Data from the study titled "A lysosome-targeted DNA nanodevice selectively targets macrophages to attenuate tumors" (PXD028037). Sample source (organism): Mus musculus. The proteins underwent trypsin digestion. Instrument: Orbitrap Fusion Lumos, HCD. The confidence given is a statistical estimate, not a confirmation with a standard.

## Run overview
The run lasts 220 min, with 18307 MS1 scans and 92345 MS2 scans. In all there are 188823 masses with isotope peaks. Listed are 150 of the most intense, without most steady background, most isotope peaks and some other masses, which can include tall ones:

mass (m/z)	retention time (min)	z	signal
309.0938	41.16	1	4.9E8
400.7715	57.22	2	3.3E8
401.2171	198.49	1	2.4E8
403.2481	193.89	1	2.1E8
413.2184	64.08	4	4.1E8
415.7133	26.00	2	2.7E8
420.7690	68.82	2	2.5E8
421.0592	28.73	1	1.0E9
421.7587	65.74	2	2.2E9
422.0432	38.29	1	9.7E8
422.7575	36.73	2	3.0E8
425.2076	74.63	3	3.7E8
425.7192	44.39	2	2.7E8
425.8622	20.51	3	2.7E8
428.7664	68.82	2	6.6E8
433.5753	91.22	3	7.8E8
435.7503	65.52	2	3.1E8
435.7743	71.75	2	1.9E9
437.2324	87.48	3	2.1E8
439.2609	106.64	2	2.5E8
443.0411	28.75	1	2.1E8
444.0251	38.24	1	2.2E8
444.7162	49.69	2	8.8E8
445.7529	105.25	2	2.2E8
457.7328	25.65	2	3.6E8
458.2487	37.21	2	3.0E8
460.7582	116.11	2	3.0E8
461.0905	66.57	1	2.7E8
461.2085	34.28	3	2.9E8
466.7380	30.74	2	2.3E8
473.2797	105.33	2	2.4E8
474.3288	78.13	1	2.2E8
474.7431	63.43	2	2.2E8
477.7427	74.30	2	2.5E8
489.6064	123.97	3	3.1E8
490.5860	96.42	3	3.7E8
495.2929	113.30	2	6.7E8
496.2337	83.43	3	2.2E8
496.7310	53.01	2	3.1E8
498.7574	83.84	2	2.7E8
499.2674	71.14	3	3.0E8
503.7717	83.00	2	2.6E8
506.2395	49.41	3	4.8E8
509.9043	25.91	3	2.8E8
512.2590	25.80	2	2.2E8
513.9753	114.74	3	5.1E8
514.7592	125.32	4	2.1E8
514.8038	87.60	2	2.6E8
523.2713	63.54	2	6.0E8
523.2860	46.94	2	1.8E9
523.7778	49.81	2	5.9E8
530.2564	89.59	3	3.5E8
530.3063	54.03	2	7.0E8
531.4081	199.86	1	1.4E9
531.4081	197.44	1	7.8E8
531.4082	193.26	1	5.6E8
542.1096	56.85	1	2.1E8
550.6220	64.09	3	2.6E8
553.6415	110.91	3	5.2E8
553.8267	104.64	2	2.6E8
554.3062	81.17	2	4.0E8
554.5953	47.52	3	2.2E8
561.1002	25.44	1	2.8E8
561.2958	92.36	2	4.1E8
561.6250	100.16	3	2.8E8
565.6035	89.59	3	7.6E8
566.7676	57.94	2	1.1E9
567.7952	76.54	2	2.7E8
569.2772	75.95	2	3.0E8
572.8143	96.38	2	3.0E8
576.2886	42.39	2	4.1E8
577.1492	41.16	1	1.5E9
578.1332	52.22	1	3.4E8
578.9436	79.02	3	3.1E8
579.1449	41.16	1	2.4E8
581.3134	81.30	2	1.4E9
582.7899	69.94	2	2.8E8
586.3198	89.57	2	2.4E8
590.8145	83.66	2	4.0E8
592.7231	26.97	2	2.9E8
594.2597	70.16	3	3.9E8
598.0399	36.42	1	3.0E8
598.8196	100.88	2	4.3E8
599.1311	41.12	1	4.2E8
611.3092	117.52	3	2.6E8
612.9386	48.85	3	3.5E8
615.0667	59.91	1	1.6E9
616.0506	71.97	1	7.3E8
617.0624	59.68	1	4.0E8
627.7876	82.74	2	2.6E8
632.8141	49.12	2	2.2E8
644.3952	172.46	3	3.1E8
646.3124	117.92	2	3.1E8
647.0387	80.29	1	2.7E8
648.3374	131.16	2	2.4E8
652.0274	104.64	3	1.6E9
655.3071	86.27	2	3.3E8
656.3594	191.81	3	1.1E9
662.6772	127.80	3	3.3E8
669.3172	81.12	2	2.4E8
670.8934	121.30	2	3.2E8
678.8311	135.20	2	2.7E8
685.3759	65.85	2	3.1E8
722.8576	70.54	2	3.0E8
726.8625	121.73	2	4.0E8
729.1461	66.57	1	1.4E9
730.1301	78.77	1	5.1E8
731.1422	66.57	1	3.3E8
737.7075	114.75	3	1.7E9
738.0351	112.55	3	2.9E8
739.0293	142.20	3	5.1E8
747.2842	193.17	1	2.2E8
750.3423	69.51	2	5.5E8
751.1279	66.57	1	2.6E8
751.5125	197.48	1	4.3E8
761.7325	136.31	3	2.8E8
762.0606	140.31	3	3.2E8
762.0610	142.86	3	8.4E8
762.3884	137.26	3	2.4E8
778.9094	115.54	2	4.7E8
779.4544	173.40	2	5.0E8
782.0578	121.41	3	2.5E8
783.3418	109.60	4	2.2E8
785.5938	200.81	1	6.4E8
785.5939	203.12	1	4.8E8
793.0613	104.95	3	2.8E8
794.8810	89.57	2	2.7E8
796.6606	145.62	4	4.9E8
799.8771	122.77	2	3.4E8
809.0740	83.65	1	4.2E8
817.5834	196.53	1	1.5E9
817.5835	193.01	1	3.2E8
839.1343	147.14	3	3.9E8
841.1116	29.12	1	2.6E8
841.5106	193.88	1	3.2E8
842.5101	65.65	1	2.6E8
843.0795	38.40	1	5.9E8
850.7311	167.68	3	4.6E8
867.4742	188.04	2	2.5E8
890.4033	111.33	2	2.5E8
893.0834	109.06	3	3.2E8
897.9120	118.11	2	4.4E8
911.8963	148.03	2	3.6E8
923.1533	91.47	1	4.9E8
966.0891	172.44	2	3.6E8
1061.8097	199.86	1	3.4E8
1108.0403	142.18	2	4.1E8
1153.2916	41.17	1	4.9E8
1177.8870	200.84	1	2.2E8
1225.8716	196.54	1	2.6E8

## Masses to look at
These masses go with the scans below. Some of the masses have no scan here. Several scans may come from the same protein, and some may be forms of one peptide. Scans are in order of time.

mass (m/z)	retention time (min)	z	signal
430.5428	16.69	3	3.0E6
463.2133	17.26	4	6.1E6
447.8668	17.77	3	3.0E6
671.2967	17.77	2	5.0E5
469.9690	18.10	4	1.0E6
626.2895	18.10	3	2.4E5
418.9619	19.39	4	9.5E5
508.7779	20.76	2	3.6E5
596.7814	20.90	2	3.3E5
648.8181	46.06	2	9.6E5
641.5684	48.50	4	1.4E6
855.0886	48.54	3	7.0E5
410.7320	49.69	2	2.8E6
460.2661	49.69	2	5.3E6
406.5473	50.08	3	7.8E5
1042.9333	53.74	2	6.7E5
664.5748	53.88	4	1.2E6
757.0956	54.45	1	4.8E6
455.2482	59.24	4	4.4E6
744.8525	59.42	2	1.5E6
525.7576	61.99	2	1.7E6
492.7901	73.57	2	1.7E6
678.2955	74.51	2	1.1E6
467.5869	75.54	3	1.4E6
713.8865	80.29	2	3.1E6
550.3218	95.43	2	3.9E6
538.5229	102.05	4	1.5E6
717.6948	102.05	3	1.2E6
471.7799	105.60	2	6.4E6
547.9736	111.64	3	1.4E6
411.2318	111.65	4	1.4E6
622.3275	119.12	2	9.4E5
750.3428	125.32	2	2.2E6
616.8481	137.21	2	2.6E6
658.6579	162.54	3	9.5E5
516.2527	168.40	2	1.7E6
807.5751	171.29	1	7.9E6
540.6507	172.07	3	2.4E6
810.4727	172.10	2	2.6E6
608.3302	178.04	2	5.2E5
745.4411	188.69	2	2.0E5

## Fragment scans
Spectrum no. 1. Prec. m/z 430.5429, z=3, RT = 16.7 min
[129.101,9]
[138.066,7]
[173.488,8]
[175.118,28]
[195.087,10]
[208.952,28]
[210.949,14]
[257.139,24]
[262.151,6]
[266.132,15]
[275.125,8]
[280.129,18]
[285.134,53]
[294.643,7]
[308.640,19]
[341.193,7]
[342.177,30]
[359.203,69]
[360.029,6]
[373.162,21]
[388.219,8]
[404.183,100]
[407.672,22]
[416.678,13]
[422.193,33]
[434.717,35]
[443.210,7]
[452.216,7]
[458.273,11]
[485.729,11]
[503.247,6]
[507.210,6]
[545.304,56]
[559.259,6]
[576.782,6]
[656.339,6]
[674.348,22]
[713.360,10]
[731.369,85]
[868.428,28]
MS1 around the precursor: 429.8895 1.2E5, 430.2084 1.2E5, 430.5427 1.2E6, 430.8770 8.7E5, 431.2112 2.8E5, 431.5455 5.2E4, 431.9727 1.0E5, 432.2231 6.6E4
Fragment matches: 175.118 = y1; 262.151 = y2; 359.203 = y3; 458.273 = y4; 545.304 = y5; 674.348 = y6; 731.369 = y7; 868.428 = y8; 434.717 = y8 2+; 503.247 = y9 2+; 576.782 = y10 2+; 285.134 = b2; 422.193 = b3; 280.129 = b4 2+; 308.640 = b5 2+; 373.162 = b6 2+; 416.678 = b7 2+; 341.193 = y3-H2O; 342.177 = y3-NH3; 656.339 = y6-H2O; 713.360 = y7-H2O; 404.183 = b3-H2O; 407.672 = b7-H2O 2+; 257.139 = a2; 195.087 = HG internal; 275.125 = HH internal
Interpretation: HFHHGESVPSR
Probability correct: 99%
Protein: E3 ubiquitin-protein ligase CBL-B (Cblb, Q3TTA7)

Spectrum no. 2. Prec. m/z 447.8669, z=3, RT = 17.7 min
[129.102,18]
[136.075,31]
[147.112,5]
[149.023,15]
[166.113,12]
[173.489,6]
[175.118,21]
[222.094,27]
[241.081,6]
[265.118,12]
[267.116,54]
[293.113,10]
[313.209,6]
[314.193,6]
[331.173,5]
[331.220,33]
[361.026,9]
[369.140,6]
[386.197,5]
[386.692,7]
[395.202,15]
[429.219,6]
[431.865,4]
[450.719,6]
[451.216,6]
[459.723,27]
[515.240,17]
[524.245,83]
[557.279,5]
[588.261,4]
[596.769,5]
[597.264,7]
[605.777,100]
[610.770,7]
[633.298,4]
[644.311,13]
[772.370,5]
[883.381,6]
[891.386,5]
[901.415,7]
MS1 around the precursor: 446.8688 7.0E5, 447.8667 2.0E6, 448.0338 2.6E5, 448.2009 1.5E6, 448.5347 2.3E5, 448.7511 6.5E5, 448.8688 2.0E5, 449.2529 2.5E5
Fragment matches: 175.118 = y1; 331.220 = y2; 166.113 = y2 2+; 331.173 = y5 2+; 395.202 = y6 2+; 459.723 = y7 2+; 524.245 = y8 2+; 605.777 = y9 2+; 313.209 = y2-H2O; 314.193 = y2-NH3; 429.219 = y3-NH3; 557.279 = y4-NH3; 644.311 = y5-NH3; 772.370 = y6-NH3; 386.197 = y6-H2O 2+; 386.692 = y6-NH3 2+; 901.415 = y7-NH3; 450.719 = y7-H2O 2+; 515.240 = y8-H2O 2+; 596.769 = y9-H2O 2+; 597.264 = y9-NH3 2+; 267.116 = a2; 265.118 = YE-CO internal; 293.113 = YE internal; 136.075 = immonium Y; 451.216 = y7-H2O 2+ iso1
Interpretation: MYEEQSQDRR
Probability correct: 99%
Protein: E3 ubiquitin-protein ligase CBL-B (Cblb, Q3TTA7)

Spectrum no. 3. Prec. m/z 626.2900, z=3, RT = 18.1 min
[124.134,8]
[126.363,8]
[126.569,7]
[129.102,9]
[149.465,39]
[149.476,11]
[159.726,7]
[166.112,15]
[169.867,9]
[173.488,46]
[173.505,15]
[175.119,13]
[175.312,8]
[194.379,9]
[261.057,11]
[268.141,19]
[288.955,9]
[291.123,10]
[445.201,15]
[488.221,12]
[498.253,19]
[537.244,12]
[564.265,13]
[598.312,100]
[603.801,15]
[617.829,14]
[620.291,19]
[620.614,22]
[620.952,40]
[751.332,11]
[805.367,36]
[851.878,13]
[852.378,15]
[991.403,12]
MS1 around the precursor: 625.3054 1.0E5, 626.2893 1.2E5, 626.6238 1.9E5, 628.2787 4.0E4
Fragment matches: 175.119 = y1; 166.112 = y2 2+; 805.367 = y6; 537.244 = y13 3+; 268.141 = b2; 751.332 = b6; 488.221 = b8 2+; 851.878 = b14 2+; 620.291 = precursor-H2O 3+; 620.614 = precursor-NH3 3+; 620.952 = precursor-NH3 3+ iso1; 852.378 = b14 2+ iso1
Interpretation: [Gln->pyro-Glu]-QRPQEEHSPEESERR
Probability correct: 90%
Protein: Large ribosomal subunit protein mL40 (Mrpl40, Q9Z2Q5)

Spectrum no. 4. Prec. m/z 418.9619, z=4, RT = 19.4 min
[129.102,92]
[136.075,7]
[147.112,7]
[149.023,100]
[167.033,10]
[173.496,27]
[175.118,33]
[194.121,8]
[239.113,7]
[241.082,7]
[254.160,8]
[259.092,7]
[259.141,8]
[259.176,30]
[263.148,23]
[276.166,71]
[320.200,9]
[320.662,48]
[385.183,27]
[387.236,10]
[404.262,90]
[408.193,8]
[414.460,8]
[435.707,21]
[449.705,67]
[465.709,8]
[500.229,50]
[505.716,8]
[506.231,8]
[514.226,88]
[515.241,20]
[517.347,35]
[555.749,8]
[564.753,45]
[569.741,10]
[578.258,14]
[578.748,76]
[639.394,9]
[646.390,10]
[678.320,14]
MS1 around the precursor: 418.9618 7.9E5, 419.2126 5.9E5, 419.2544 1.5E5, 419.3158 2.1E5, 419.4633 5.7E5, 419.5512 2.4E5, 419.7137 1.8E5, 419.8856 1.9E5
Fragment matches: 175.118 = y1; 276.166 = y2; 404.262 = y3; 517.347 = y4; 259.176 = y4 2+; 646.390 = y5; 254.160 = b2; 263.148 = b4 2+; 320.662 = b5 2+; 385.183 = b6 2+; 449.705 = b7 2+; 514.226 = b8 2+; 578.748 = b9 2+; 259.141 = y2-NH3; 387.236 = y3-NH3; 194.121 = y3-NH3 2+; 505.716 = b8-NH3 2+; 569.741 = b9-H2O 2+; 414.460 = precursor-H2O 4+; 241.082 = EE-H2O internal; 259.092 = EE internal
Interpretation: RPRDDEEEELKTR
Probability correct: 99%
Protein: Beta-catenin-like protein 1 (Ctnnbl1, Q9CWL8)

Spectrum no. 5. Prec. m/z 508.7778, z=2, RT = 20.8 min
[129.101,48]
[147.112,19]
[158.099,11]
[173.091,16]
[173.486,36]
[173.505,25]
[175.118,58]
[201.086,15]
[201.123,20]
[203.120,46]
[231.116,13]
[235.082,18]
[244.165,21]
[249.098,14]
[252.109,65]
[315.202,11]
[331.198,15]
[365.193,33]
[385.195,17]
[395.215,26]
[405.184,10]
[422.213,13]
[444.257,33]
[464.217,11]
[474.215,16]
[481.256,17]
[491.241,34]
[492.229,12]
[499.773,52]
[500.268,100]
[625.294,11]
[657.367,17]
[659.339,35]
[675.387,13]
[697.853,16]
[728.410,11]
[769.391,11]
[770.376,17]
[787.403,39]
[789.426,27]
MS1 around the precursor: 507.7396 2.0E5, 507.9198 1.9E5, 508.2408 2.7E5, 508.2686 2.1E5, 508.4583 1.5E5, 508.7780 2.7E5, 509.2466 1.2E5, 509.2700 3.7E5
Fragment matches: nothing assigned
Interpretation: unassigned

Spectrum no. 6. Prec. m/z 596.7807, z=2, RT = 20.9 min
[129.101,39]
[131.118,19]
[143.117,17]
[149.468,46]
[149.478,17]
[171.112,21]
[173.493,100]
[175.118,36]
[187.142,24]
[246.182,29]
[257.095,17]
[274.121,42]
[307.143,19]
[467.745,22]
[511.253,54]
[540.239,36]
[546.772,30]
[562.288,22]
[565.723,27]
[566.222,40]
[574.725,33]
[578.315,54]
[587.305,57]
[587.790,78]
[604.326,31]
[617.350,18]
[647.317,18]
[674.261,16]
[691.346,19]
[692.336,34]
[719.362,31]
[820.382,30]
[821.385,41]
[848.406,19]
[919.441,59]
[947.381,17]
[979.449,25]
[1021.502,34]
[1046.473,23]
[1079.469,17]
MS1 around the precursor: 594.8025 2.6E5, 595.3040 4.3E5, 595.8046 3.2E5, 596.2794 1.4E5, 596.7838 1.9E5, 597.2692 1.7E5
Fragment matches: 246.182 = y2; 604.326 = y5; 719.362 = y6; 848.406 = y7; 919.441 = y8; 1079.469 = y9; 540.239 = y9 2+; 274.121 = b2; 947.381 = b8; 129.101 = y1-H2O; 587.305 = y5-NH3
Interpretation: IC[Carbamidomethyl]AEN[Deamidated]DKDVK
Probability correct: 98%
Protein: E3 ubiquitin-protein ligase CBL-B (Cblb, Q3TTA7) (or a close relative)

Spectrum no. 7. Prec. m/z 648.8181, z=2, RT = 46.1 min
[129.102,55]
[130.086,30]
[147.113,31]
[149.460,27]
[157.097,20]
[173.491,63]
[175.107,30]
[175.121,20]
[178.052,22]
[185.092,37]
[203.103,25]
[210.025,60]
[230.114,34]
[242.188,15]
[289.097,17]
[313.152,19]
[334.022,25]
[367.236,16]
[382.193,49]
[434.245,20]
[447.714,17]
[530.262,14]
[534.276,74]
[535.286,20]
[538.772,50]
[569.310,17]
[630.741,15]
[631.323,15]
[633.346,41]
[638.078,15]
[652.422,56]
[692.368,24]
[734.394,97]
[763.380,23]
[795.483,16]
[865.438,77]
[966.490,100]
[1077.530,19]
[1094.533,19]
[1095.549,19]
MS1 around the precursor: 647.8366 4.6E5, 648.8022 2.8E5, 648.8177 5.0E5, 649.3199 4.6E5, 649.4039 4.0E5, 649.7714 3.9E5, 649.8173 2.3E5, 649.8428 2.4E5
Fragment matches: 147.113 = y1; 534.276 = y4; 633.346 = y5; 734.394 = y6; 865.438 = y7; 966.490 = y8; 1094.533 = y9; 203.103 = b2; 763.380 = b7; 129.102 = y1-H2O; 130.086 = y1-NH3; 1077.530 = y9-NH3; 538.772 = y9-H2O 2+; 185.092 = b2-H2O; 313.152 = b3-H2O; 175.107 = a2; 230.114 = TQ internal
Interpretation: TTQTMTVC[Carbamidomethyl]QVK
Probability correct: 99%
Protein: 5'-3' exoribonuclease 1 (Xrn1, P97789)

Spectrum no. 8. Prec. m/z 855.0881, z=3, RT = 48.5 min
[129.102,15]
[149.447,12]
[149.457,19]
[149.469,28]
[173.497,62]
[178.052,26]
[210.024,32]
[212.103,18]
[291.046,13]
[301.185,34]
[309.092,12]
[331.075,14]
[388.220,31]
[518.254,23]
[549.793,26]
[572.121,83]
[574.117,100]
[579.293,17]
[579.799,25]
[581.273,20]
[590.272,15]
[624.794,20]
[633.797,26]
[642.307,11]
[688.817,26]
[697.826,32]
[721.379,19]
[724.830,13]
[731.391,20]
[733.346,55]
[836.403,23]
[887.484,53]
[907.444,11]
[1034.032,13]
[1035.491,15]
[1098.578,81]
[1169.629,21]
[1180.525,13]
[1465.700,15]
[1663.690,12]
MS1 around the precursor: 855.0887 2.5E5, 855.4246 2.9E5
Fragment matches: 301.185 = y3; 388.220 = y4; 887.484 = y9; 1098.578 = y11; 549.793 = y11 2+; 1169.629 = y12; 721.379 = b6; 836.403 = b7; 907.444 = b8; 1035.491 = b9; 518.254 = b9 2+; 590.272 = b11 2+; 633.797 = b12 2+; 697.826 = b13 2+; 1465.700 = b14; 733.346 = b14 2+; 129.102 = y1-H2O; 581.273 = b11-H2O 2+; 624.794 = b12-H2O 2+; 688.817 = b13-H2O 2+; 724.830 = b14-NH3 2+; 212.103 = PN internal
Interpretation: REHANIDAQSGSQAPNPSTTISPGK
Probability correct: 90%
Protein: NAD-dependent protein deacetylase sirtuin-2 (Sirt2, Q8VDQ8)

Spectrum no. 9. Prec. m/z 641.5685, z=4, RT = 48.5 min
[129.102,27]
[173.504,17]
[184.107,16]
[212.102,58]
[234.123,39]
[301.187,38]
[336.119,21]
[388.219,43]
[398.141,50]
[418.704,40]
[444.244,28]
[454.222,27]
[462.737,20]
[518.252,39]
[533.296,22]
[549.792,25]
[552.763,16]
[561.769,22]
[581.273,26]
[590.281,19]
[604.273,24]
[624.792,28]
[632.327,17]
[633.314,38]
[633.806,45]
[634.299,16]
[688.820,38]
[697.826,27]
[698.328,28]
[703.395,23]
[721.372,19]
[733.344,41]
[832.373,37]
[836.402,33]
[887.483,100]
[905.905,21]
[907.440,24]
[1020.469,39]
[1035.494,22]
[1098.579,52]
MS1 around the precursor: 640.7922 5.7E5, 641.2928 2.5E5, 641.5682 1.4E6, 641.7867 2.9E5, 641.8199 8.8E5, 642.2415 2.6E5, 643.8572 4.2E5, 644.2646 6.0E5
The same neutral mass as scan 8, at another charge and at about the same time. The peaks in common include scan 8's b11 2+, b13 2+, b14 2+, y3, y4, y9, y11 and y11 2+.
Fragment matches: 301.187 = y3; 388.219 = y4; 703.395 = y7; 887.483 = y9; 444.244 = y9 2+; 1098.579 = y11; 549.792 = y11 2+; 721.372 = b6; 836.402 = b7; 418.704 = b7 2+; 907.440 = b8; 454.222 = b8 2+; 1035.494 = b9; 518.252 = b9 2+; 561.769 = b10 2+; 590.281 = b11 2+; 697.826 = b13 2+; 733.344 = b14 2+; 129.102 = y1-H2O; 552.763 = b10-H2O 2+; 581.273 = b11-H2O 2+; 624.792 = b12-H2O 2+; 688.820 = b13-H2O 2+; 184.107 = PN-CO internal; 212.102 = PN internal; 698.328 = b13 2+ iso1
Interpretation: REHANIDAQSGSQAPNPSTTISPGK
Probability correct: 99%
Protein: NAD-dependent protein deacetylase sirtuin-2 (Sirt2, Q8VDQ8)

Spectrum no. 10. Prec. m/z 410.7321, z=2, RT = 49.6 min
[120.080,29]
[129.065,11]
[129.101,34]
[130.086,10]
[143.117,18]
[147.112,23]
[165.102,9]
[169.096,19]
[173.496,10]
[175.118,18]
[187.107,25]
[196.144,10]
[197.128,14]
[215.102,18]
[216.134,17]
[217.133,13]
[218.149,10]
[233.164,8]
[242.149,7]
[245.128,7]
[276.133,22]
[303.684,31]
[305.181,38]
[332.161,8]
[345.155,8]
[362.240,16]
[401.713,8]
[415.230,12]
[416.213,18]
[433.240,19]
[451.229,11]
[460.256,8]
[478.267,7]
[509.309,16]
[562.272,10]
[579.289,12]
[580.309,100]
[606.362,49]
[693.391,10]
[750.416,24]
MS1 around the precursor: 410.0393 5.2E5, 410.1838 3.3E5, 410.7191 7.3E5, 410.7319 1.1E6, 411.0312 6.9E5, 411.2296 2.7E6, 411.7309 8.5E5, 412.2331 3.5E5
Fragment matches: 147.112 = y1; 362.240 = y3; 509.309 = y4; 606.362 = y5; 303.684 = y5 2+; 215.102 = b2; 129.101 = y1-H2O; 130.086 = y1-NH3; 187.107 = a2; 332.161 = PFS internal; 460.256 = PFSK internal; 120.080 = immonium F
Interpretation: VDPFSKK
Probability correct: 95%
Protein: Small ribosomal subunit protein eS1 (Rps3a, P97351)

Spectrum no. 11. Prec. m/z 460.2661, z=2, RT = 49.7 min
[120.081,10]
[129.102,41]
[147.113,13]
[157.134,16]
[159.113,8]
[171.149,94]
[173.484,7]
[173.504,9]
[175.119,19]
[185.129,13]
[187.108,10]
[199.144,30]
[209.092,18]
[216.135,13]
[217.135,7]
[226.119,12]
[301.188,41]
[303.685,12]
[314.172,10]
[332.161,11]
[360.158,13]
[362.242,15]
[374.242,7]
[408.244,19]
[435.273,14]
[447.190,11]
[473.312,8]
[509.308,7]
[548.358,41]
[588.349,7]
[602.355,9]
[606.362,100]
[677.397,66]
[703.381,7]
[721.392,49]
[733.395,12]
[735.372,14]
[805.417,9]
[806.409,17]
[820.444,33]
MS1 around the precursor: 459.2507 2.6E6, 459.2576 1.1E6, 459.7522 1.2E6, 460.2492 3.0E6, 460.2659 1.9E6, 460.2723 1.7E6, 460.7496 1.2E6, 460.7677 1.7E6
Compared with scan 10, this peptide measures about 99.07 Da heavier. The two peak together, so the shorter may have broken off the longer in the ion source. The peaks in common include that scan's y1, y3, y4, y5 and y5 2+. Shifted by that mass: scan 10's b2 to 314.172 (b3 here).
Fragment matches: 147.113 = y1; 362.242 = y3; 509.308 = y4; 606.362 = y5; 303.685 = y5 2+; 721.392 = y6; 199.144 = b2; 314.172 = b3; 129.102 = y1-H2O; 588.349 = y5-H2O; 703.381 = y6-H2O; 171.149 = a2; 216.135 = SK internal; 332.161 = PFS internal; 360.158 = DPF internal; 447.190 = DPFS internal; 120.081 = immonium F
Interpretation: VVDPFSKK
Probability correct: 99%
Protein: Small ribosomal subunit protein eS1 (Rps3a, P97351)

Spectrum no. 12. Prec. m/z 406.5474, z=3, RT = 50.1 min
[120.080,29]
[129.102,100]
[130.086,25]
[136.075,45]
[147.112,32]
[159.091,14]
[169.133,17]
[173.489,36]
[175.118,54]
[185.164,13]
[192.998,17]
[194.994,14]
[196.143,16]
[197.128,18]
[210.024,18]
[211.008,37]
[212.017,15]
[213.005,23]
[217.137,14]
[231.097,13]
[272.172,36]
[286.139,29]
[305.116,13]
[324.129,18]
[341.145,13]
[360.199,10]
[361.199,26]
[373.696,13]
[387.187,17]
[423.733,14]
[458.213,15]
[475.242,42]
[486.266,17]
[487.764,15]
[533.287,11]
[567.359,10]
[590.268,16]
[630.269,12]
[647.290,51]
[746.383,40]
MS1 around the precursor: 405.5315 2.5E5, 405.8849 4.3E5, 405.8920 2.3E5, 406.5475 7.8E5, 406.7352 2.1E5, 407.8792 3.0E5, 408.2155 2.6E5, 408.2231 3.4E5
Fragment matches: 175.118 = y1; 361.199 = y2; 475.242 = y3; 590.268 = y4; 647.290 = y5; 458.213 = y3-NH3; 630.269 = y5-NH3; 286.139 = EVG internal; 387.187 = TEVG internal; 159.091 = immonium W
Interpretation: IKTEVGDNWR
Probability correct: 99%
Protein: Protein Hook homolog 3 (Hook3, Q8BUK6)

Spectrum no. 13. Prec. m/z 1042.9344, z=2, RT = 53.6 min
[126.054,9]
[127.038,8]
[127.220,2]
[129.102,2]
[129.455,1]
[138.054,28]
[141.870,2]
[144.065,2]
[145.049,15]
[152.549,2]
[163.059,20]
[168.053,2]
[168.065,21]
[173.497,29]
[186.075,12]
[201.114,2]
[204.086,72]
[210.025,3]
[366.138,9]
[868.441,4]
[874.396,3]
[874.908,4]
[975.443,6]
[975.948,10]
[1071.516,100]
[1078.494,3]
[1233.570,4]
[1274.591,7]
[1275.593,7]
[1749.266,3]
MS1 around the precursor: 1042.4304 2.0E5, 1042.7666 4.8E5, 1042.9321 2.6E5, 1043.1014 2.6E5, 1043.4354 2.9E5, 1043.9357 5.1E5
Fragment matches: nothing assigned
Interpretation: no confident match

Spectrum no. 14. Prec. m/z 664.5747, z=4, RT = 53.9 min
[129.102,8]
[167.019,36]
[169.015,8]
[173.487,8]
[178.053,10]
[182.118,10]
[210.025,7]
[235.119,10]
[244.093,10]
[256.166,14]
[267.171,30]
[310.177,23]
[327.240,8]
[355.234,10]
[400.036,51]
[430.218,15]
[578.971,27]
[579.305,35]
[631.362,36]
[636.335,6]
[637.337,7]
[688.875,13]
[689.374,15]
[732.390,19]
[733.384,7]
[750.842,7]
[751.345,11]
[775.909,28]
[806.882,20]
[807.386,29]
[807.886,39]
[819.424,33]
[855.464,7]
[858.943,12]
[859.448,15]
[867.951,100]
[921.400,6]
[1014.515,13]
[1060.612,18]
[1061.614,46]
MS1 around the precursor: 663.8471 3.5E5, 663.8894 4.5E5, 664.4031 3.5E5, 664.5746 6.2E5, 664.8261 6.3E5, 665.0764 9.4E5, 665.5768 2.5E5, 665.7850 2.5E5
Fragment matches: 631.362 = y12 2+; 688.875 = y13 2+; 732.390 = y14 2+; 775.909 = y15 2+; 819.424 = y16 2+; 867.951 = y17 2+; 578.971 = y17 3+; 921.400 = b8; 858.943 = y17-H2O 2+; 579.305 = y17 3+ iso1; 689.374 = y13 2+ iso1; 859.448 = y17-H2O 2+ iso1
Interpretation: ASQDYDQLPSSSDGSQAPARPPKPR
Probability correct: 90%
Protein: E3 ubiquitin-protein ligase CBL-B (Cblb, Q3TTA7)

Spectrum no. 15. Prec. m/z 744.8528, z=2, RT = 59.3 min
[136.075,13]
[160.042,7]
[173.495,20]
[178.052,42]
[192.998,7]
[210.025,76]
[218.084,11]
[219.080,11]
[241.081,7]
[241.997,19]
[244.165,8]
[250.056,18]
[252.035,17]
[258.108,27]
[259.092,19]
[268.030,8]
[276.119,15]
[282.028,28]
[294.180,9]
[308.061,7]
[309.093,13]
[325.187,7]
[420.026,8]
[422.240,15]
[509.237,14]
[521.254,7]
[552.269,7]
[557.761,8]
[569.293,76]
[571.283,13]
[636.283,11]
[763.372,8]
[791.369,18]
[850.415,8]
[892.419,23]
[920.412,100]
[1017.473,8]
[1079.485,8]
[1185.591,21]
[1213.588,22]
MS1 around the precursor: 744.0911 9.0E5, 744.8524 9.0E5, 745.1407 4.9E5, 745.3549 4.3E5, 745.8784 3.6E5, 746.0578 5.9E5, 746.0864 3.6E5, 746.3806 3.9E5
Fragment matches: 276.119 = y2; 569.293 = y5; 571.283 = b5; 791.369 = b7; 920.412 = b8; 1017.473 = b9; 509.237 = b9 2+; 557.761 = b10 2+; 1213.588 = b11; 258.108 = y2-H2O; 259.092 = y2-NH3; 552.269 = y5-NH3; 763.372 = a7; 892.419 = a8; 1185.591 = a11; 294.180 = PPV internal; 325.187 = PVQ internal; 422.240 = PPVQ internal; 136.075 = immonium Y
Interpretation: VERADGYEPPVQE
Probability correct: 99%
Protein: Small ribosomal subunit protein eS1 (Rps3a, P97351)

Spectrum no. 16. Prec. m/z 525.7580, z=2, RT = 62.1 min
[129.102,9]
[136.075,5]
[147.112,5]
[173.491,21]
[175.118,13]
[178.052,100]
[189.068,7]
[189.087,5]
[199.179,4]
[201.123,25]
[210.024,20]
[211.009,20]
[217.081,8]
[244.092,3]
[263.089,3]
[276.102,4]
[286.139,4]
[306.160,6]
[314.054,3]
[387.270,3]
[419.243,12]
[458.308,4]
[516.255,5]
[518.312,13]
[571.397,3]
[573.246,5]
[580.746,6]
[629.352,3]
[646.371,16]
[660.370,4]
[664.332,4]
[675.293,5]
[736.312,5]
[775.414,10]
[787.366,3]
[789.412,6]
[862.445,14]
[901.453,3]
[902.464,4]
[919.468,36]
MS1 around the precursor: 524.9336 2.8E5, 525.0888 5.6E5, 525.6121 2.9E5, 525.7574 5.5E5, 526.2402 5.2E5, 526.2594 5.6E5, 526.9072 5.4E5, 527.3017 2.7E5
Fragment matches: 175.118 = y1; 306.160 = y2; 419.243 = y3; 518.312 = y4; 646.371 = y5; 775.414 = y6; 862.445 = y7; 919.468 = y8; 189.068 = b2; 276.102 = b3; 901.453 = y8-H2O
Interpretation: MGSEQVLMR
Probability correct: 99%
Protein: E3 ubiquitin-protein ligase CBL-B (Cblb, Q3TTA7)

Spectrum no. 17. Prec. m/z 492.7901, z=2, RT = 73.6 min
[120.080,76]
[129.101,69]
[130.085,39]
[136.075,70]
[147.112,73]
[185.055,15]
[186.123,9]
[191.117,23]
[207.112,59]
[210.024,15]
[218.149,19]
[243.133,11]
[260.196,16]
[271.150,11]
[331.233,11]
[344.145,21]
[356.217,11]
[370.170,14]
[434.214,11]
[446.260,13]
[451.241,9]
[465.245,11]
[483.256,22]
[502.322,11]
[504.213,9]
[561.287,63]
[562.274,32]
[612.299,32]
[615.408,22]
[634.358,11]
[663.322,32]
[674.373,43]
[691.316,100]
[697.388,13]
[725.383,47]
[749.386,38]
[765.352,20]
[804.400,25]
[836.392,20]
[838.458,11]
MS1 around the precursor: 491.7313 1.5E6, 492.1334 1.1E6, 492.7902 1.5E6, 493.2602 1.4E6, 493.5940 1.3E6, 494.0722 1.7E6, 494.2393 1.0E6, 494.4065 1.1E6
Fragment matches: 147.112 = y1; 260.196 = y2; 502.322 = y4; 615.408 = y5; 185.055 = b2; 370.170 = b4; 483.256 = b5; 612.299 = b6; 725.383 = b7; 838.458 = b8; 129.101 = y1-H2O; 130.085 = y1-NH3; 465.245 = b5-H2O; 697.388 = a7; 356.217 = IEL internal
Interpretation: SN[Ammonia-loss]GKIELIK
Probability correct: 75%
Protein: Eukaryotic translation initiation factor 3 subunit B (Eif3b, Q8JZQ9), if the peptide is right

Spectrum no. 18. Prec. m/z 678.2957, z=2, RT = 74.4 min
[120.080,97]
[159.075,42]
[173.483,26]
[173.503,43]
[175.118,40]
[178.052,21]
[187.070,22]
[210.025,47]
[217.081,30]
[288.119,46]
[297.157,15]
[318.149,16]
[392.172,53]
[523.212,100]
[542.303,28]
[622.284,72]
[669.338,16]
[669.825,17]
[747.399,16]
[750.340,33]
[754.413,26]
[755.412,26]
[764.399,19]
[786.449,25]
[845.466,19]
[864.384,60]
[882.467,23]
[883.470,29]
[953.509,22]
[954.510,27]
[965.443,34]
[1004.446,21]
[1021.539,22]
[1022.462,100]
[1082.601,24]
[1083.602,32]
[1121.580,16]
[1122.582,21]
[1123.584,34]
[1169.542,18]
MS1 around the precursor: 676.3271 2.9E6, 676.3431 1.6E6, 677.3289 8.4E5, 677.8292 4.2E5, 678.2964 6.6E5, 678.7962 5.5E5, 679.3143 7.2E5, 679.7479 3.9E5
Fragment matches: 175.118 = y1; 392.172 = y3; 523.212 = y4; 622.284 = y5; 750.340 = y6; 864.384 = y7; 965.443 = y8; 1022.462 = y9; 187.070 = b2; 1004.446 = y9-H2O; 159.075 = a2; 120.080 = immonium F
Interpretation: DAFGTNQVMGC[Carbamidomethyl]R
Probability correct: 99%
Protein: E3 ubiquitin-protein ligase CBL-B (Cblb, Q3TTA7)

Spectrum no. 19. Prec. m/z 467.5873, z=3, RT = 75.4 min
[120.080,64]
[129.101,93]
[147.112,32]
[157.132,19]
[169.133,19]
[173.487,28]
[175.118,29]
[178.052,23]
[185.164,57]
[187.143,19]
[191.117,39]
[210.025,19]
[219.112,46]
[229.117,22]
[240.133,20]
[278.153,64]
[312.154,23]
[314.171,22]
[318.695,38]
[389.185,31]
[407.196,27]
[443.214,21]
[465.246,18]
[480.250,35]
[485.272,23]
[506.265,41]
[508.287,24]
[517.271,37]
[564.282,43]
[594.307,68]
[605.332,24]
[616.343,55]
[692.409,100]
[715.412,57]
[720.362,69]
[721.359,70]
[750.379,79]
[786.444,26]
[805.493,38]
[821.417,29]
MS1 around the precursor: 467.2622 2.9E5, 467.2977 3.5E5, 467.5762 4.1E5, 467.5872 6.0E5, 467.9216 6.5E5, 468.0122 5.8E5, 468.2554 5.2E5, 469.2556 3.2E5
Fragment matches: 147.112 = y1; 278.153 = y2; 407.196 = y3; 506.265 = y4; 605.332 = y5; 720.362 = y6; 485.272 = b4; 129.101 = y1-H2O; 389.185 = y3-H2O; 240.133 = b2-H2O; 312.154 = PVD internal; 314.171 = VDV internal; 443.214 = DVVE internal
Interpretation: EKQVPVDVVEMK
Probability correct: 99%
Protein: Eukaryotic translation initiation factor 3 subunit B (Eif3b, Q8JZQ9)

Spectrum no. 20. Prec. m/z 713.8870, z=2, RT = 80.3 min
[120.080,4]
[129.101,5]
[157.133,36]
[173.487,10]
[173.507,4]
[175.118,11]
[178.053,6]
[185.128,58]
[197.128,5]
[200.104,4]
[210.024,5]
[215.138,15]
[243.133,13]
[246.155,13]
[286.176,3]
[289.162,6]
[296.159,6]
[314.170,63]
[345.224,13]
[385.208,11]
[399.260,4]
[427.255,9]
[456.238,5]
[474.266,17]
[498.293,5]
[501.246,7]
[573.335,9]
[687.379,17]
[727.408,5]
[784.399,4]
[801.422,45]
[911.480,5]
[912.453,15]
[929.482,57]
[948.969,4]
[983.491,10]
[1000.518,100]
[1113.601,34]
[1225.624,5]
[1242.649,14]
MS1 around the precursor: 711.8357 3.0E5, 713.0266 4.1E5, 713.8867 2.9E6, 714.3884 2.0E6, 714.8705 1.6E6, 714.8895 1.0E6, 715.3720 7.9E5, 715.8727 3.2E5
Fragment matches: 175.118 = y1; 246.155 = y2; 345.224 = y3; 474.266 = y4; 573.335 = y5; 687.379 = y6; 801.422 = y7; 929.482 = y8; 1000.518 = y9; 1113.601 = y10; 1242.649 = y11; 185.128 = b2; 314.170 = b3; 427.255 = b4; 498.293 = b5; 784.399 = y7-NH3; 912.453 = y8-NH3; 456.238 = y8-H2O 2+; 983.491 = y9-NH3; 1225.624 = y11-NH3; 296.159 = b3-H2O; 157.133 = a2; 286.176 = a3; 399.260 = a4; 200.104 = AQ internal; 215.138 = LE-CO internal; 243.133 = LE internal
Interpretation: ALEIAQNNVEVAR
Probability correct: 99%
Protein: E3 ubiquitin-protein ligase CBL-B (Cblb, Q3TTA7)

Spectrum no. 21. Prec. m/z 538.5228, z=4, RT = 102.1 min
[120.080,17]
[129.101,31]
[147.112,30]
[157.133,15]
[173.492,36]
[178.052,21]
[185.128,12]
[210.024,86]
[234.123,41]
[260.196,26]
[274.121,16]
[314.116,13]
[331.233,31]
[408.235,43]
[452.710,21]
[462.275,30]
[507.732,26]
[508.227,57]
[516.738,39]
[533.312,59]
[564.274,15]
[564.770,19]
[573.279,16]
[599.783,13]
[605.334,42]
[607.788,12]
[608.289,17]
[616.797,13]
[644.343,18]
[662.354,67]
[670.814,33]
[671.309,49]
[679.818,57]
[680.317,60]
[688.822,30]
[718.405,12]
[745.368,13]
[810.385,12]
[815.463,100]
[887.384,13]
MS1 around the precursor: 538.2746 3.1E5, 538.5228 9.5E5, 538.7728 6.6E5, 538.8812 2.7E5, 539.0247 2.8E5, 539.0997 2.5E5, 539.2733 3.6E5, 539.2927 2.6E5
Fragment matches: 147.112 = y1; 260.196 = y2; 331.233 = y3; 462.275 = y4; 533.312 = y5; 662.354 = y6; 452.710 = b7 2+; 516.738 = b8 2+; 573.279 = b9 2+; 616.797 = b10 2+; 688.822 = b12 2+; 745.368 = b13 2+; 129.101 = y1-H2O; 644.343 = y6-H2O; 887.384 = b7-NH3; 507.732 = b8-H2O 2+; 508.227 = b8-NH3 2+; 564.274 = b9-H2O 2+; 564.770 = b9-NH3 2+; 607.788 = b10-H2O 2+; 608.289 = b10-NH3 2+; 679.818 = b12-H2O 2+; 680.317 = b12-NH3 2+; 157.133 = AL-CO internal; 185.128 = AL internal; 274.121 = C[Carbamidomethyl]L internal
Interpretation: QC[Carbamidomethyl]LHEVHQISSGLEAMALK
Probability correct: 99%
Protein: E3 ubiquitin-protein ligase CBL-B (Cblb, Q3TTA7)

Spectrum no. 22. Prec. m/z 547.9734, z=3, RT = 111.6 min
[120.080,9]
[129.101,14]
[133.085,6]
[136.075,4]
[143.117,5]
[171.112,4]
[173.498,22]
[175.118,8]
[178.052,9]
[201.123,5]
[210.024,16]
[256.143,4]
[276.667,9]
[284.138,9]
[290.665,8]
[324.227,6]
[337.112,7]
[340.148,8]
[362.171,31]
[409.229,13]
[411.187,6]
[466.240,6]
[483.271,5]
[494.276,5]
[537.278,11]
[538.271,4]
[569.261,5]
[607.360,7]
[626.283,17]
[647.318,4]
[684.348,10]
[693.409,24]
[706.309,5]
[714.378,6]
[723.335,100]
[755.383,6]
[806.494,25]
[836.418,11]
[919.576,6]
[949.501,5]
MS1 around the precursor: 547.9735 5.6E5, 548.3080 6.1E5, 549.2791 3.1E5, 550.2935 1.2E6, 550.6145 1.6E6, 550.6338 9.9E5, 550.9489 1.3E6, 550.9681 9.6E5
Fragment matches: 175.118 = y1; 409.229 = y3; 569.261 = y4; 626.283 = y5; 723.335 = y6; 362.171 = y6 2+; 836.418 = y7; 949.501 = y8; 483.271 = b4; 290.665 = b5 2+; 693.409 = b6; 806.494 = b7; 919.576 = b8; 706.309 = y6-NH3; 466.240 = b4-NH3; 256.143 = PW-CO internal; 284.138 = PW internal; 324.227 = PLI internal; 494.276 = PWPL internal; 607.360 = PWPLI internal
Interpretation: KAPWPLILPGC[Carbamidomethyl]PHR
Probability correct: 99%
Protein: Lysosomal acid phosphatase (Acp2, P24638)

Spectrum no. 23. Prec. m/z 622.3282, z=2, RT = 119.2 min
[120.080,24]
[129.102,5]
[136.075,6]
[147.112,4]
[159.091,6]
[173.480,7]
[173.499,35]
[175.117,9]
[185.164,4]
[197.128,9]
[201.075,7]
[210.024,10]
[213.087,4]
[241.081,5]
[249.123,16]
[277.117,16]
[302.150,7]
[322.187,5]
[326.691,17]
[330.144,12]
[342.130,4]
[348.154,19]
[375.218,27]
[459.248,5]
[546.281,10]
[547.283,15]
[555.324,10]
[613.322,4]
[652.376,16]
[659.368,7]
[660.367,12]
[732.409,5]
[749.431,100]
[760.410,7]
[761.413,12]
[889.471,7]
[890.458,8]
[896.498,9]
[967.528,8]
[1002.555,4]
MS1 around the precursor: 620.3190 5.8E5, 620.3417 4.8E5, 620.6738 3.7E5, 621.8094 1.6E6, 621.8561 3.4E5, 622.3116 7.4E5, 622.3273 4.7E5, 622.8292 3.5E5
Fragment matches: 175.117 = y1; 555.324 = y5; 652.376 = y6; 326.691 = y6 2+; 749.431 = y7; 375.218 = y7 2+; 896.498 = y8; 967.528 = y9; 277.117 = b2; 348.154 = b3; 732.409 = y7-NH3; 330.144 = b3-H2O; 249.123 = a2; 613.322 = precursor-H2O 2+; 197.128 = PV internal; 120.080 = immonium F
Interpretation: EFAFPPPVSPR
Probability correct: 99%
Protein: E3 ubiquitin-protein ligase CBL-B (Cblb, Q3TTA7)

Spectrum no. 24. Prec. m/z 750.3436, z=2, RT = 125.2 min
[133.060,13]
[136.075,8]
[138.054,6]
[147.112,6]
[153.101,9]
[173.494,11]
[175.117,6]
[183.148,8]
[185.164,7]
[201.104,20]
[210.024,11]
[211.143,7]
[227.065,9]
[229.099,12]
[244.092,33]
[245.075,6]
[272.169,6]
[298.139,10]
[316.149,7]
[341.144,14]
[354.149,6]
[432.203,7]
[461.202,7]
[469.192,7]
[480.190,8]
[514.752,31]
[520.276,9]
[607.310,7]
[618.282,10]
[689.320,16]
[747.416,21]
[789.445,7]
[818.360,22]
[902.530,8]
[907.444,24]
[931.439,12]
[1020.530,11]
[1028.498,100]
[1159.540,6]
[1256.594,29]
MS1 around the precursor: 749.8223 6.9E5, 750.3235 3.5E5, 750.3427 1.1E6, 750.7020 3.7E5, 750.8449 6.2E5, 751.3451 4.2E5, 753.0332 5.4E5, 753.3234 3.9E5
Fragment matches: 175.117 = y1; 272.169 = y2; 432.203 = y3; 618.282 = y4; 689.320 = y5; 818.360 = y6; 931.439 = y7; 1028.498 = y8; 514.752 = y8 2+; 1159.540 = y9; 1256.594 = y10; 244.092 = b2; 341.144 = b3; 227.065 = b2-NH3; 183.148 = PL-CO internal; 201.104 = PM-CO internal; 211.143 = PL internal; 229.099 = PM internal
Interpretation: DQPMPLEAWC[Carbamidomethyl]PR
Probability correct: 99%
Protein: E3 ubiquitin-protein ligase CBL-B (Cblb, Q3TTA7)

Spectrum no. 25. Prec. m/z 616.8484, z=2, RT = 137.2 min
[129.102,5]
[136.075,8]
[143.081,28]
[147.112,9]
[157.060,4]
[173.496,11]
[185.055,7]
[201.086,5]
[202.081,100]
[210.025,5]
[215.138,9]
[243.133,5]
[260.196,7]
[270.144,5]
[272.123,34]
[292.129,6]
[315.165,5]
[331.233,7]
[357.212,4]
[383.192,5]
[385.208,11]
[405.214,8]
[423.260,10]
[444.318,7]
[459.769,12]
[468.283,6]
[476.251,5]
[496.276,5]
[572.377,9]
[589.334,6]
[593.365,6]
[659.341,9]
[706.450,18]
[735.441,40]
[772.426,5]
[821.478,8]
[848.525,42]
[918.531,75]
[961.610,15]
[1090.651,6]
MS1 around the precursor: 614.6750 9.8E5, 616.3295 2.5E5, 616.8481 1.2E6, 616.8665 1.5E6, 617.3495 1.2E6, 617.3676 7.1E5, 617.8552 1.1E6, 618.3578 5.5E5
Fragment matches: 147.112 = y1; 260.196 = y2; 423.260 = y3; 593.365 = y5; 706.450 = y6; 821.478 = y7; 918.531 = y8; 459.769 = y8 2+; 202.081 = b2; 315.165 = b3; 129.102 = y1-H2O; 185.055 = b2-NH3; 383.192 = PDLG internal; 496.276 = PDLGI internal; 659.341 = PDLGIY internal; 136.075 = immonium Y
Interpretation: SNIPDLGIYLK
Probability correct: 99%
Protein: E3 ubiquitin-protein ligase CBL-B (Cblb, Q3TTA7)
Probable second peptide in the scan: AAEILYQLALK/2 at m/z 616.87, with 143.081 = b2; 272.123 = b3; 331.233 = y3; 385.208 = b4; 444.318 = y4; 572.377 = y5; 735.441 = y6; 848.525 = y7; 961.610 = y8; 1090.651 = y9

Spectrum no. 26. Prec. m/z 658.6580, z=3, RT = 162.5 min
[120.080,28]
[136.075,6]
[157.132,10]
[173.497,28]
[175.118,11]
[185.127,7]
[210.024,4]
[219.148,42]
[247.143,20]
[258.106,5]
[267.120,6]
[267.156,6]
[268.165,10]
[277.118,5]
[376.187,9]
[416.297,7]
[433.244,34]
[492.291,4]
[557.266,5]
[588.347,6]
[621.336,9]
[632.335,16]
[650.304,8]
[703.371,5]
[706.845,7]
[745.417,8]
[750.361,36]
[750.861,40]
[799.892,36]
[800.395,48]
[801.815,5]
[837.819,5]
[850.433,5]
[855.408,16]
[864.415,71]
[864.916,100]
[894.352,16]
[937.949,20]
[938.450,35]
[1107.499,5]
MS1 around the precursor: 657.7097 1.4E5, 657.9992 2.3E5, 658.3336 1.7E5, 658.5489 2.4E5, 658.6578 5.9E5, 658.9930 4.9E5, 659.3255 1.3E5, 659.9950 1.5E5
Fragment matches: 175.118 = y1; 492.291 = y4; 621.336 = y5; 557.266 = y9 2+; 650.304 = y11 2+; 706.845 = y12 2+; 750.361 = y13 2+; 799.892 = y14 2+; 864.415 = y15 2+; 937.949 = y16 2+; 247.143 = b2; 376.187 = b3; 855.408 = y15-H2O 2+; 219.148 = a2; 157.132 = LA-CO internal; 185.127 = LA internal; 277.118 = FE internal; 120.080 = immonium F; 750.861 = y13 2+ iso1; 800.395 = y14 2+ iso1; 864.916 = y15 2+ iso1; 938.450 = y16 2+ iso1
Interpretation: VFEVSLADLQNDEVAFR and a sodium ion in place of a proton (+21.982 Da), position not fixed by the fragments
Probability correct: 90%
Protein: Small ribosomal subunit protein eS1 (Rps3a, P97351)

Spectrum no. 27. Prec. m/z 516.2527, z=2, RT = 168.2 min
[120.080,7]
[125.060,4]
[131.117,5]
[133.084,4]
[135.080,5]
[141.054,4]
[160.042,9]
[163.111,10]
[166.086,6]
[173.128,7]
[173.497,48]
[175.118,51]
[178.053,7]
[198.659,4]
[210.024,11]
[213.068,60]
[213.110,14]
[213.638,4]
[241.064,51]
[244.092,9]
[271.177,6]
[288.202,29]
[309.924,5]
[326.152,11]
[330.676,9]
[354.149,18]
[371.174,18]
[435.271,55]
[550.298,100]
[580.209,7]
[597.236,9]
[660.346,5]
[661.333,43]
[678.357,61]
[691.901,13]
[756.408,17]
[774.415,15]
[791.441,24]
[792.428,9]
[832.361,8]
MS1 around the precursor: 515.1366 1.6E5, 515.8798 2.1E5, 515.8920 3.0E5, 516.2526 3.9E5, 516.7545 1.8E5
Fragment matches: 175.118 = y1; 288.202 = y2; 435.271 = y3; 550.298 = y4; 678.357 = y5; 791.441 = y6; 241.064 = b2; 354.149 = b3; 597.236 = b5; 271.177 = y2-NH3; 660.346 = y5-H2O; 661.333 = y5-NH3; 330.676 = y5-H2O 2+; 774.415 = y6-NH3; 580.209 = b5-NH3; 213.068 = a2; 326.152 = a3; 244.092 = QD internal; 120.080 = immonium F
Interpretation: C[Pyro-carbamidomethyl]PLQDFLR
Probability correct: 75%
Protein: Lysosomal acid phosphatase (Acp2, P24638), if the peptide is right

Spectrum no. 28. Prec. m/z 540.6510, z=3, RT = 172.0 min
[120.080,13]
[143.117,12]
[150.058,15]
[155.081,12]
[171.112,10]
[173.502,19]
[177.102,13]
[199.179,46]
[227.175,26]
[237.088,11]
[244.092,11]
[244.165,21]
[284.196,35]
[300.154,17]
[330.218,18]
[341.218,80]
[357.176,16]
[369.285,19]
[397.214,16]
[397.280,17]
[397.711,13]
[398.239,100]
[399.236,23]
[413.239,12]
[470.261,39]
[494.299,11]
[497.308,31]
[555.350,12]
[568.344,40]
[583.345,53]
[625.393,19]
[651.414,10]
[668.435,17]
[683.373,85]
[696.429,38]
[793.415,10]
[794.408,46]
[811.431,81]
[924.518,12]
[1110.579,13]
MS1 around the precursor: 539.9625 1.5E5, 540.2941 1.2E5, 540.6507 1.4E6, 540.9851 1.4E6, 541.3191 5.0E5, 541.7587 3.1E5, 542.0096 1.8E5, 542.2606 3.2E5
Fragment matches: 244.165 = y2; 341.218 = y3; 171.112 = y3 2+; 398.239 = y4; 497.308 = y5; 568.344 = y6; 683.373 = y7; 811.431 = y8; 924.518 = y9; 1110.579 = y11; 227.175 = b2; 284.196 = b3; 397.280 = b4; 625.393 = b6; 696.429 = b7; 793.415 = y8-H2O; 794.408 = y8-NH3; 397.214 = y8-H2O 2+; 199.179 = a2; 369.285 = a4; 668.435 = a7; 155.081 = GP internal; 244.092 = QD internal; 300.154 = IDA internal; 357.176 = IQD internal; 413.239 = IIDA internal
Interpretation: ILGIIDAIQDAVGPPK
Probability correct: 99%
Protein: E3 ubiquitin-protein ligase CBL-B (Cblb, Q3TTA7)

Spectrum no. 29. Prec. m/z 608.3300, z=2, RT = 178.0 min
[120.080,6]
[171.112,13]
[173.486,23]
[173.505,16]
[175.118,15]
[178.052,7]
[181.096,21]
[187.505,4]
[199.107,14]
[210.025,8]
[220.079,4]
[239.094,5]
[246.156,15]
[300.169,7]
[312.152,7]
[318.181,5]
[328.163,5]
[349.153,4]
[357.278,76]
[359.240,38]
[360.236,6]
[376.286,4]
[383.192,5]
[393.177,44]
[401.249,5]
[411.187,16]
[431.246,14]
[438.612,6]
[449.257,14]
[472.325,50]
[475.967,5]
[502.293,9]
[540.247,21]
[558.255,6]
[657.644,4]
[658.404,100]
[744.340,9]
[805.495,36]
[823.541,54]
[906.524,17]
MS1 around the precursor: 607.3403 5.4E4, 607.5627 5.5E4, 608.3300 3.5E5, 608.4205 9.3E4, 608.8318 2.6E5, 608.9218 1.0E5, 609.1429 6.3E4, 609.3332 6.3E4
Fragment matches: 175.118 = y1; 246.156 = y2; 359.240 = y3; 472.325 = y4; 658.404 = y5; 906.524 = y7; 502.293 = y8 2+; 411.187 = b4; 558.255 = b5; 744.340 = b6; 393.177 = b4-H2O; 540.247 = b5-H2O; 383.192 = a4; 171.112 = TP-CO internal; 181.096 = TP-H2O internal; 199.107 = TP internal; 300.169 = WI internal; 120.080 = immonium F
Interpretation: [Gln->pyro-Glu]-QTPTFWILAR
Probability correct: 99%
Protein: NEDD8-activating enzyme E1 regulatory subunit (Nae1, Q8VBW6)

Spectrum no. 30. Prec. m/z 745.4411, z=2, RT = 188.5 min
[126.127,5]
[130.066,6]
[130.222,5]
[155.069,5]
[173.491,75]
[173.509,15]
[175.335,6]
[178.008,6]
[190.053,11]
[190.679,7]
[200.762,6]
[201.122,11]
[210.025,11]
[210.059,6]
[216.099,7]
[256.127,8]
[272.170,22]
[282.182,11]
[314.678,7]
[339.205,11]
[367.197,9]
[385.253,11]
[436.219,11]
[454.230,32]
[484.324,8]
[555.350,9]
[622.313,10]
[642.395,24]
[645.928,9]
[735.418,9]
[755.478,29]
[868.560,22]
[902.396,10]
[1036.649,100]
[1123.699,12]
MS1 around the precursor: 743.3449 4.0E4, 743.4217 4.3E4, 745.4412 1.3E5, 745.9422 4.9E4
Fragment matches: 272.170 = y2; 385.253 = y3; 555.350 = y5; 642.395 = y6; 755.478 = y7; 868.560 = y8; 1036.649 = y10; 1123.699 = y11; 367.197 = b4; 454.230 = b5; 622.313 = b7; 436.219 = b5-H2O; 339.205 = a4; 201.122 = LS internal; 256.127 = SPA internal; 282.182 = PAL internal
Interpretation: [Gln->pyro-Glu]-QAALSPALLSGLLPR
Probability correct: 99%
Protein: DENN domain-containing protein 1A (Dennd1a, Q8K382)

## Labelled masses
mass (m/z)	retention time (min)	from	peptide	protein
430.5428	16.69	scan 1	HFHHGESVPSR	Cblb
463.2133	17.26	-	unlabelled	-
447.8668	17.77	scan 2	MYEEQSQDRR	Cblb
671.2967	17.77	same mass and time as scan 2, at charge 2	MYEEQSQDRR	Cblb
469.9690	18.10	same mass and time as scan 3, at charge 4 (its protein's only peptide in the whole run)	[Gln->pyro-Glu]-QRPQEEHSPEESERR	Mrpl40 (rests on one peptide)
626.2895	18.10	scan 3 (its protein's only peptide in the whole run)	[Gln->pyro-Glu]-QRPQEEHSPEESERR	Mrpl40 (rests on one peptide)
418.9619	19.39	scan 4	RPRDDEEEELKTR	Ctnnbl1
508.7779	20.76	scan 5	unlabelled	-
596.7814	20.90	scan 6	IC[Carbamidomethyl]AEN[Deamidated]DKDVK	Cblb (or a close relative)
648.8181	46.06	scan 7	TTQTMTVC[Carbamidomethyl]QVK	Xrn1
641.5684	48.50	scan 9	REHANIDAQSGSQAPNPSTTISPGK	Sirt2
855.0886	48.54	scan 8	REHANIDAQSGSQAPNPSTTISPGK	Sirt2
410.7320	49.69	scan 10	VDPFSKK	Rps3a
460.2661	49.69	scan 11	VVDPFSKK	Rps3a
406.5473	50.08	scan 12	IKTEVGDNWR	Hook3
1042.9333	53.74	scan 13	unlabelled	-
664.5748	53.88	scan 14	ASQDYDQLPSSSDGSQAPARPPKPR	Cblb
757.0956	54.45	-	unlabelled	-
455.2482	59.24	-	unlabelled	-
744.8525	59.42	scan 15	VERADGYEPPVQE	Rps3a
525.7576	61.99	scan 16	MGSEQVLMR	Cblb
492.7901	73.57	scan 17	SN[Ammonia-loss]GKIELIK (uncertain)	Eif3b, if the peptide is right
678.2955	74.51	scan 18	DAFGTNQVMGC[Carbamidomethyl]R	Cblb
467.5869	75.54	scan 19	EKQVPVDVVEMK	Eif3b
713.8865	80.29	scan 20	ALEIAQNNVEVAR	Cblb
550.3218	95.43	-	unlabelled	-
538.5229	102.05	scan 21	QC[Carbamidomethyl]LHEVHQISSGLEAMALK	Cblb
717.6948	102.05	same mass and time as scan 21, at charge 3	QC[Carbamidomethyl]LHEVHQISSGLEAMALK	Cblb
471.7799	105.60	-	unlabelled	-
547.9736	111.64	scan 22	KAPWPLILPGC[Carbamidomethyl]PHR	Acp2
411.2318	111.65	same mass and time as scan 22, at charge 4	KAPWPLILPGC[Carbamidomethyl]PHR	Acp2
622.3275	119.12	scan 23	EFAFPPPVSPR	Cblb
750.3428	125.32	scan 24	DQPMPLEAWC[Carbamidomethyl]PR	Cblb
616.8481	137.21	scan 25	SNIPDLGIYLK	Cblb
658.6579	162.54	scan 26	VFEVSLADLQNDEVAFR and a sodium ion in place of a proton (+21.982 Da), position not fixed by the fragments	Rps3a
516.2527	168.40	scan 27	C[Pyro-carbamidomethyl]PLQDFLR (uncertain)	Acp2, if the peptide is right
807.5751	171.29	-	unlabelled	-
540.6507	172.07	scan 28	ILGIIDAIQDAVGPPK	Cblb
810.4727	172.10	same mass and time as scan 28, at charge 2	ILGIIDAIQDAVGPPK	Cblb
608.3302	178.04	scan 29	[Gln->pyro-Glu]-QTPTFWILAR	Nae1
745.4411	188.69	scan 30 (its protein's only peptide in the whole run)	[Gln->pyro-Glu]-QAALSPALLSGLLPR	Dennd1a (rests on one peptide)

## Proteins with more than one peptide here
- Scans 1, 2, 6, 14, 16, 18, 20, 21, 23, 24, 25 and 28: 12 peptides of E3 ubiquitin-protein ligase CBL-B (Cblb, Q3TTA7). These scans cover residues 22-37, 132-141, 199-217, 375-384, 573-607, 631-639, 755-765, 885-909, 952-964 and 969-979 of its 982 residues. 1 of the peptides could also come from a close relative.
- Scans 10, 11, 15 and 26: 4 peptides of Small ribosomal subunit protein eS1 (Rps3a, P97351). These scans cover residues 21-28, 66-82 and 250-262 of its 264 residues.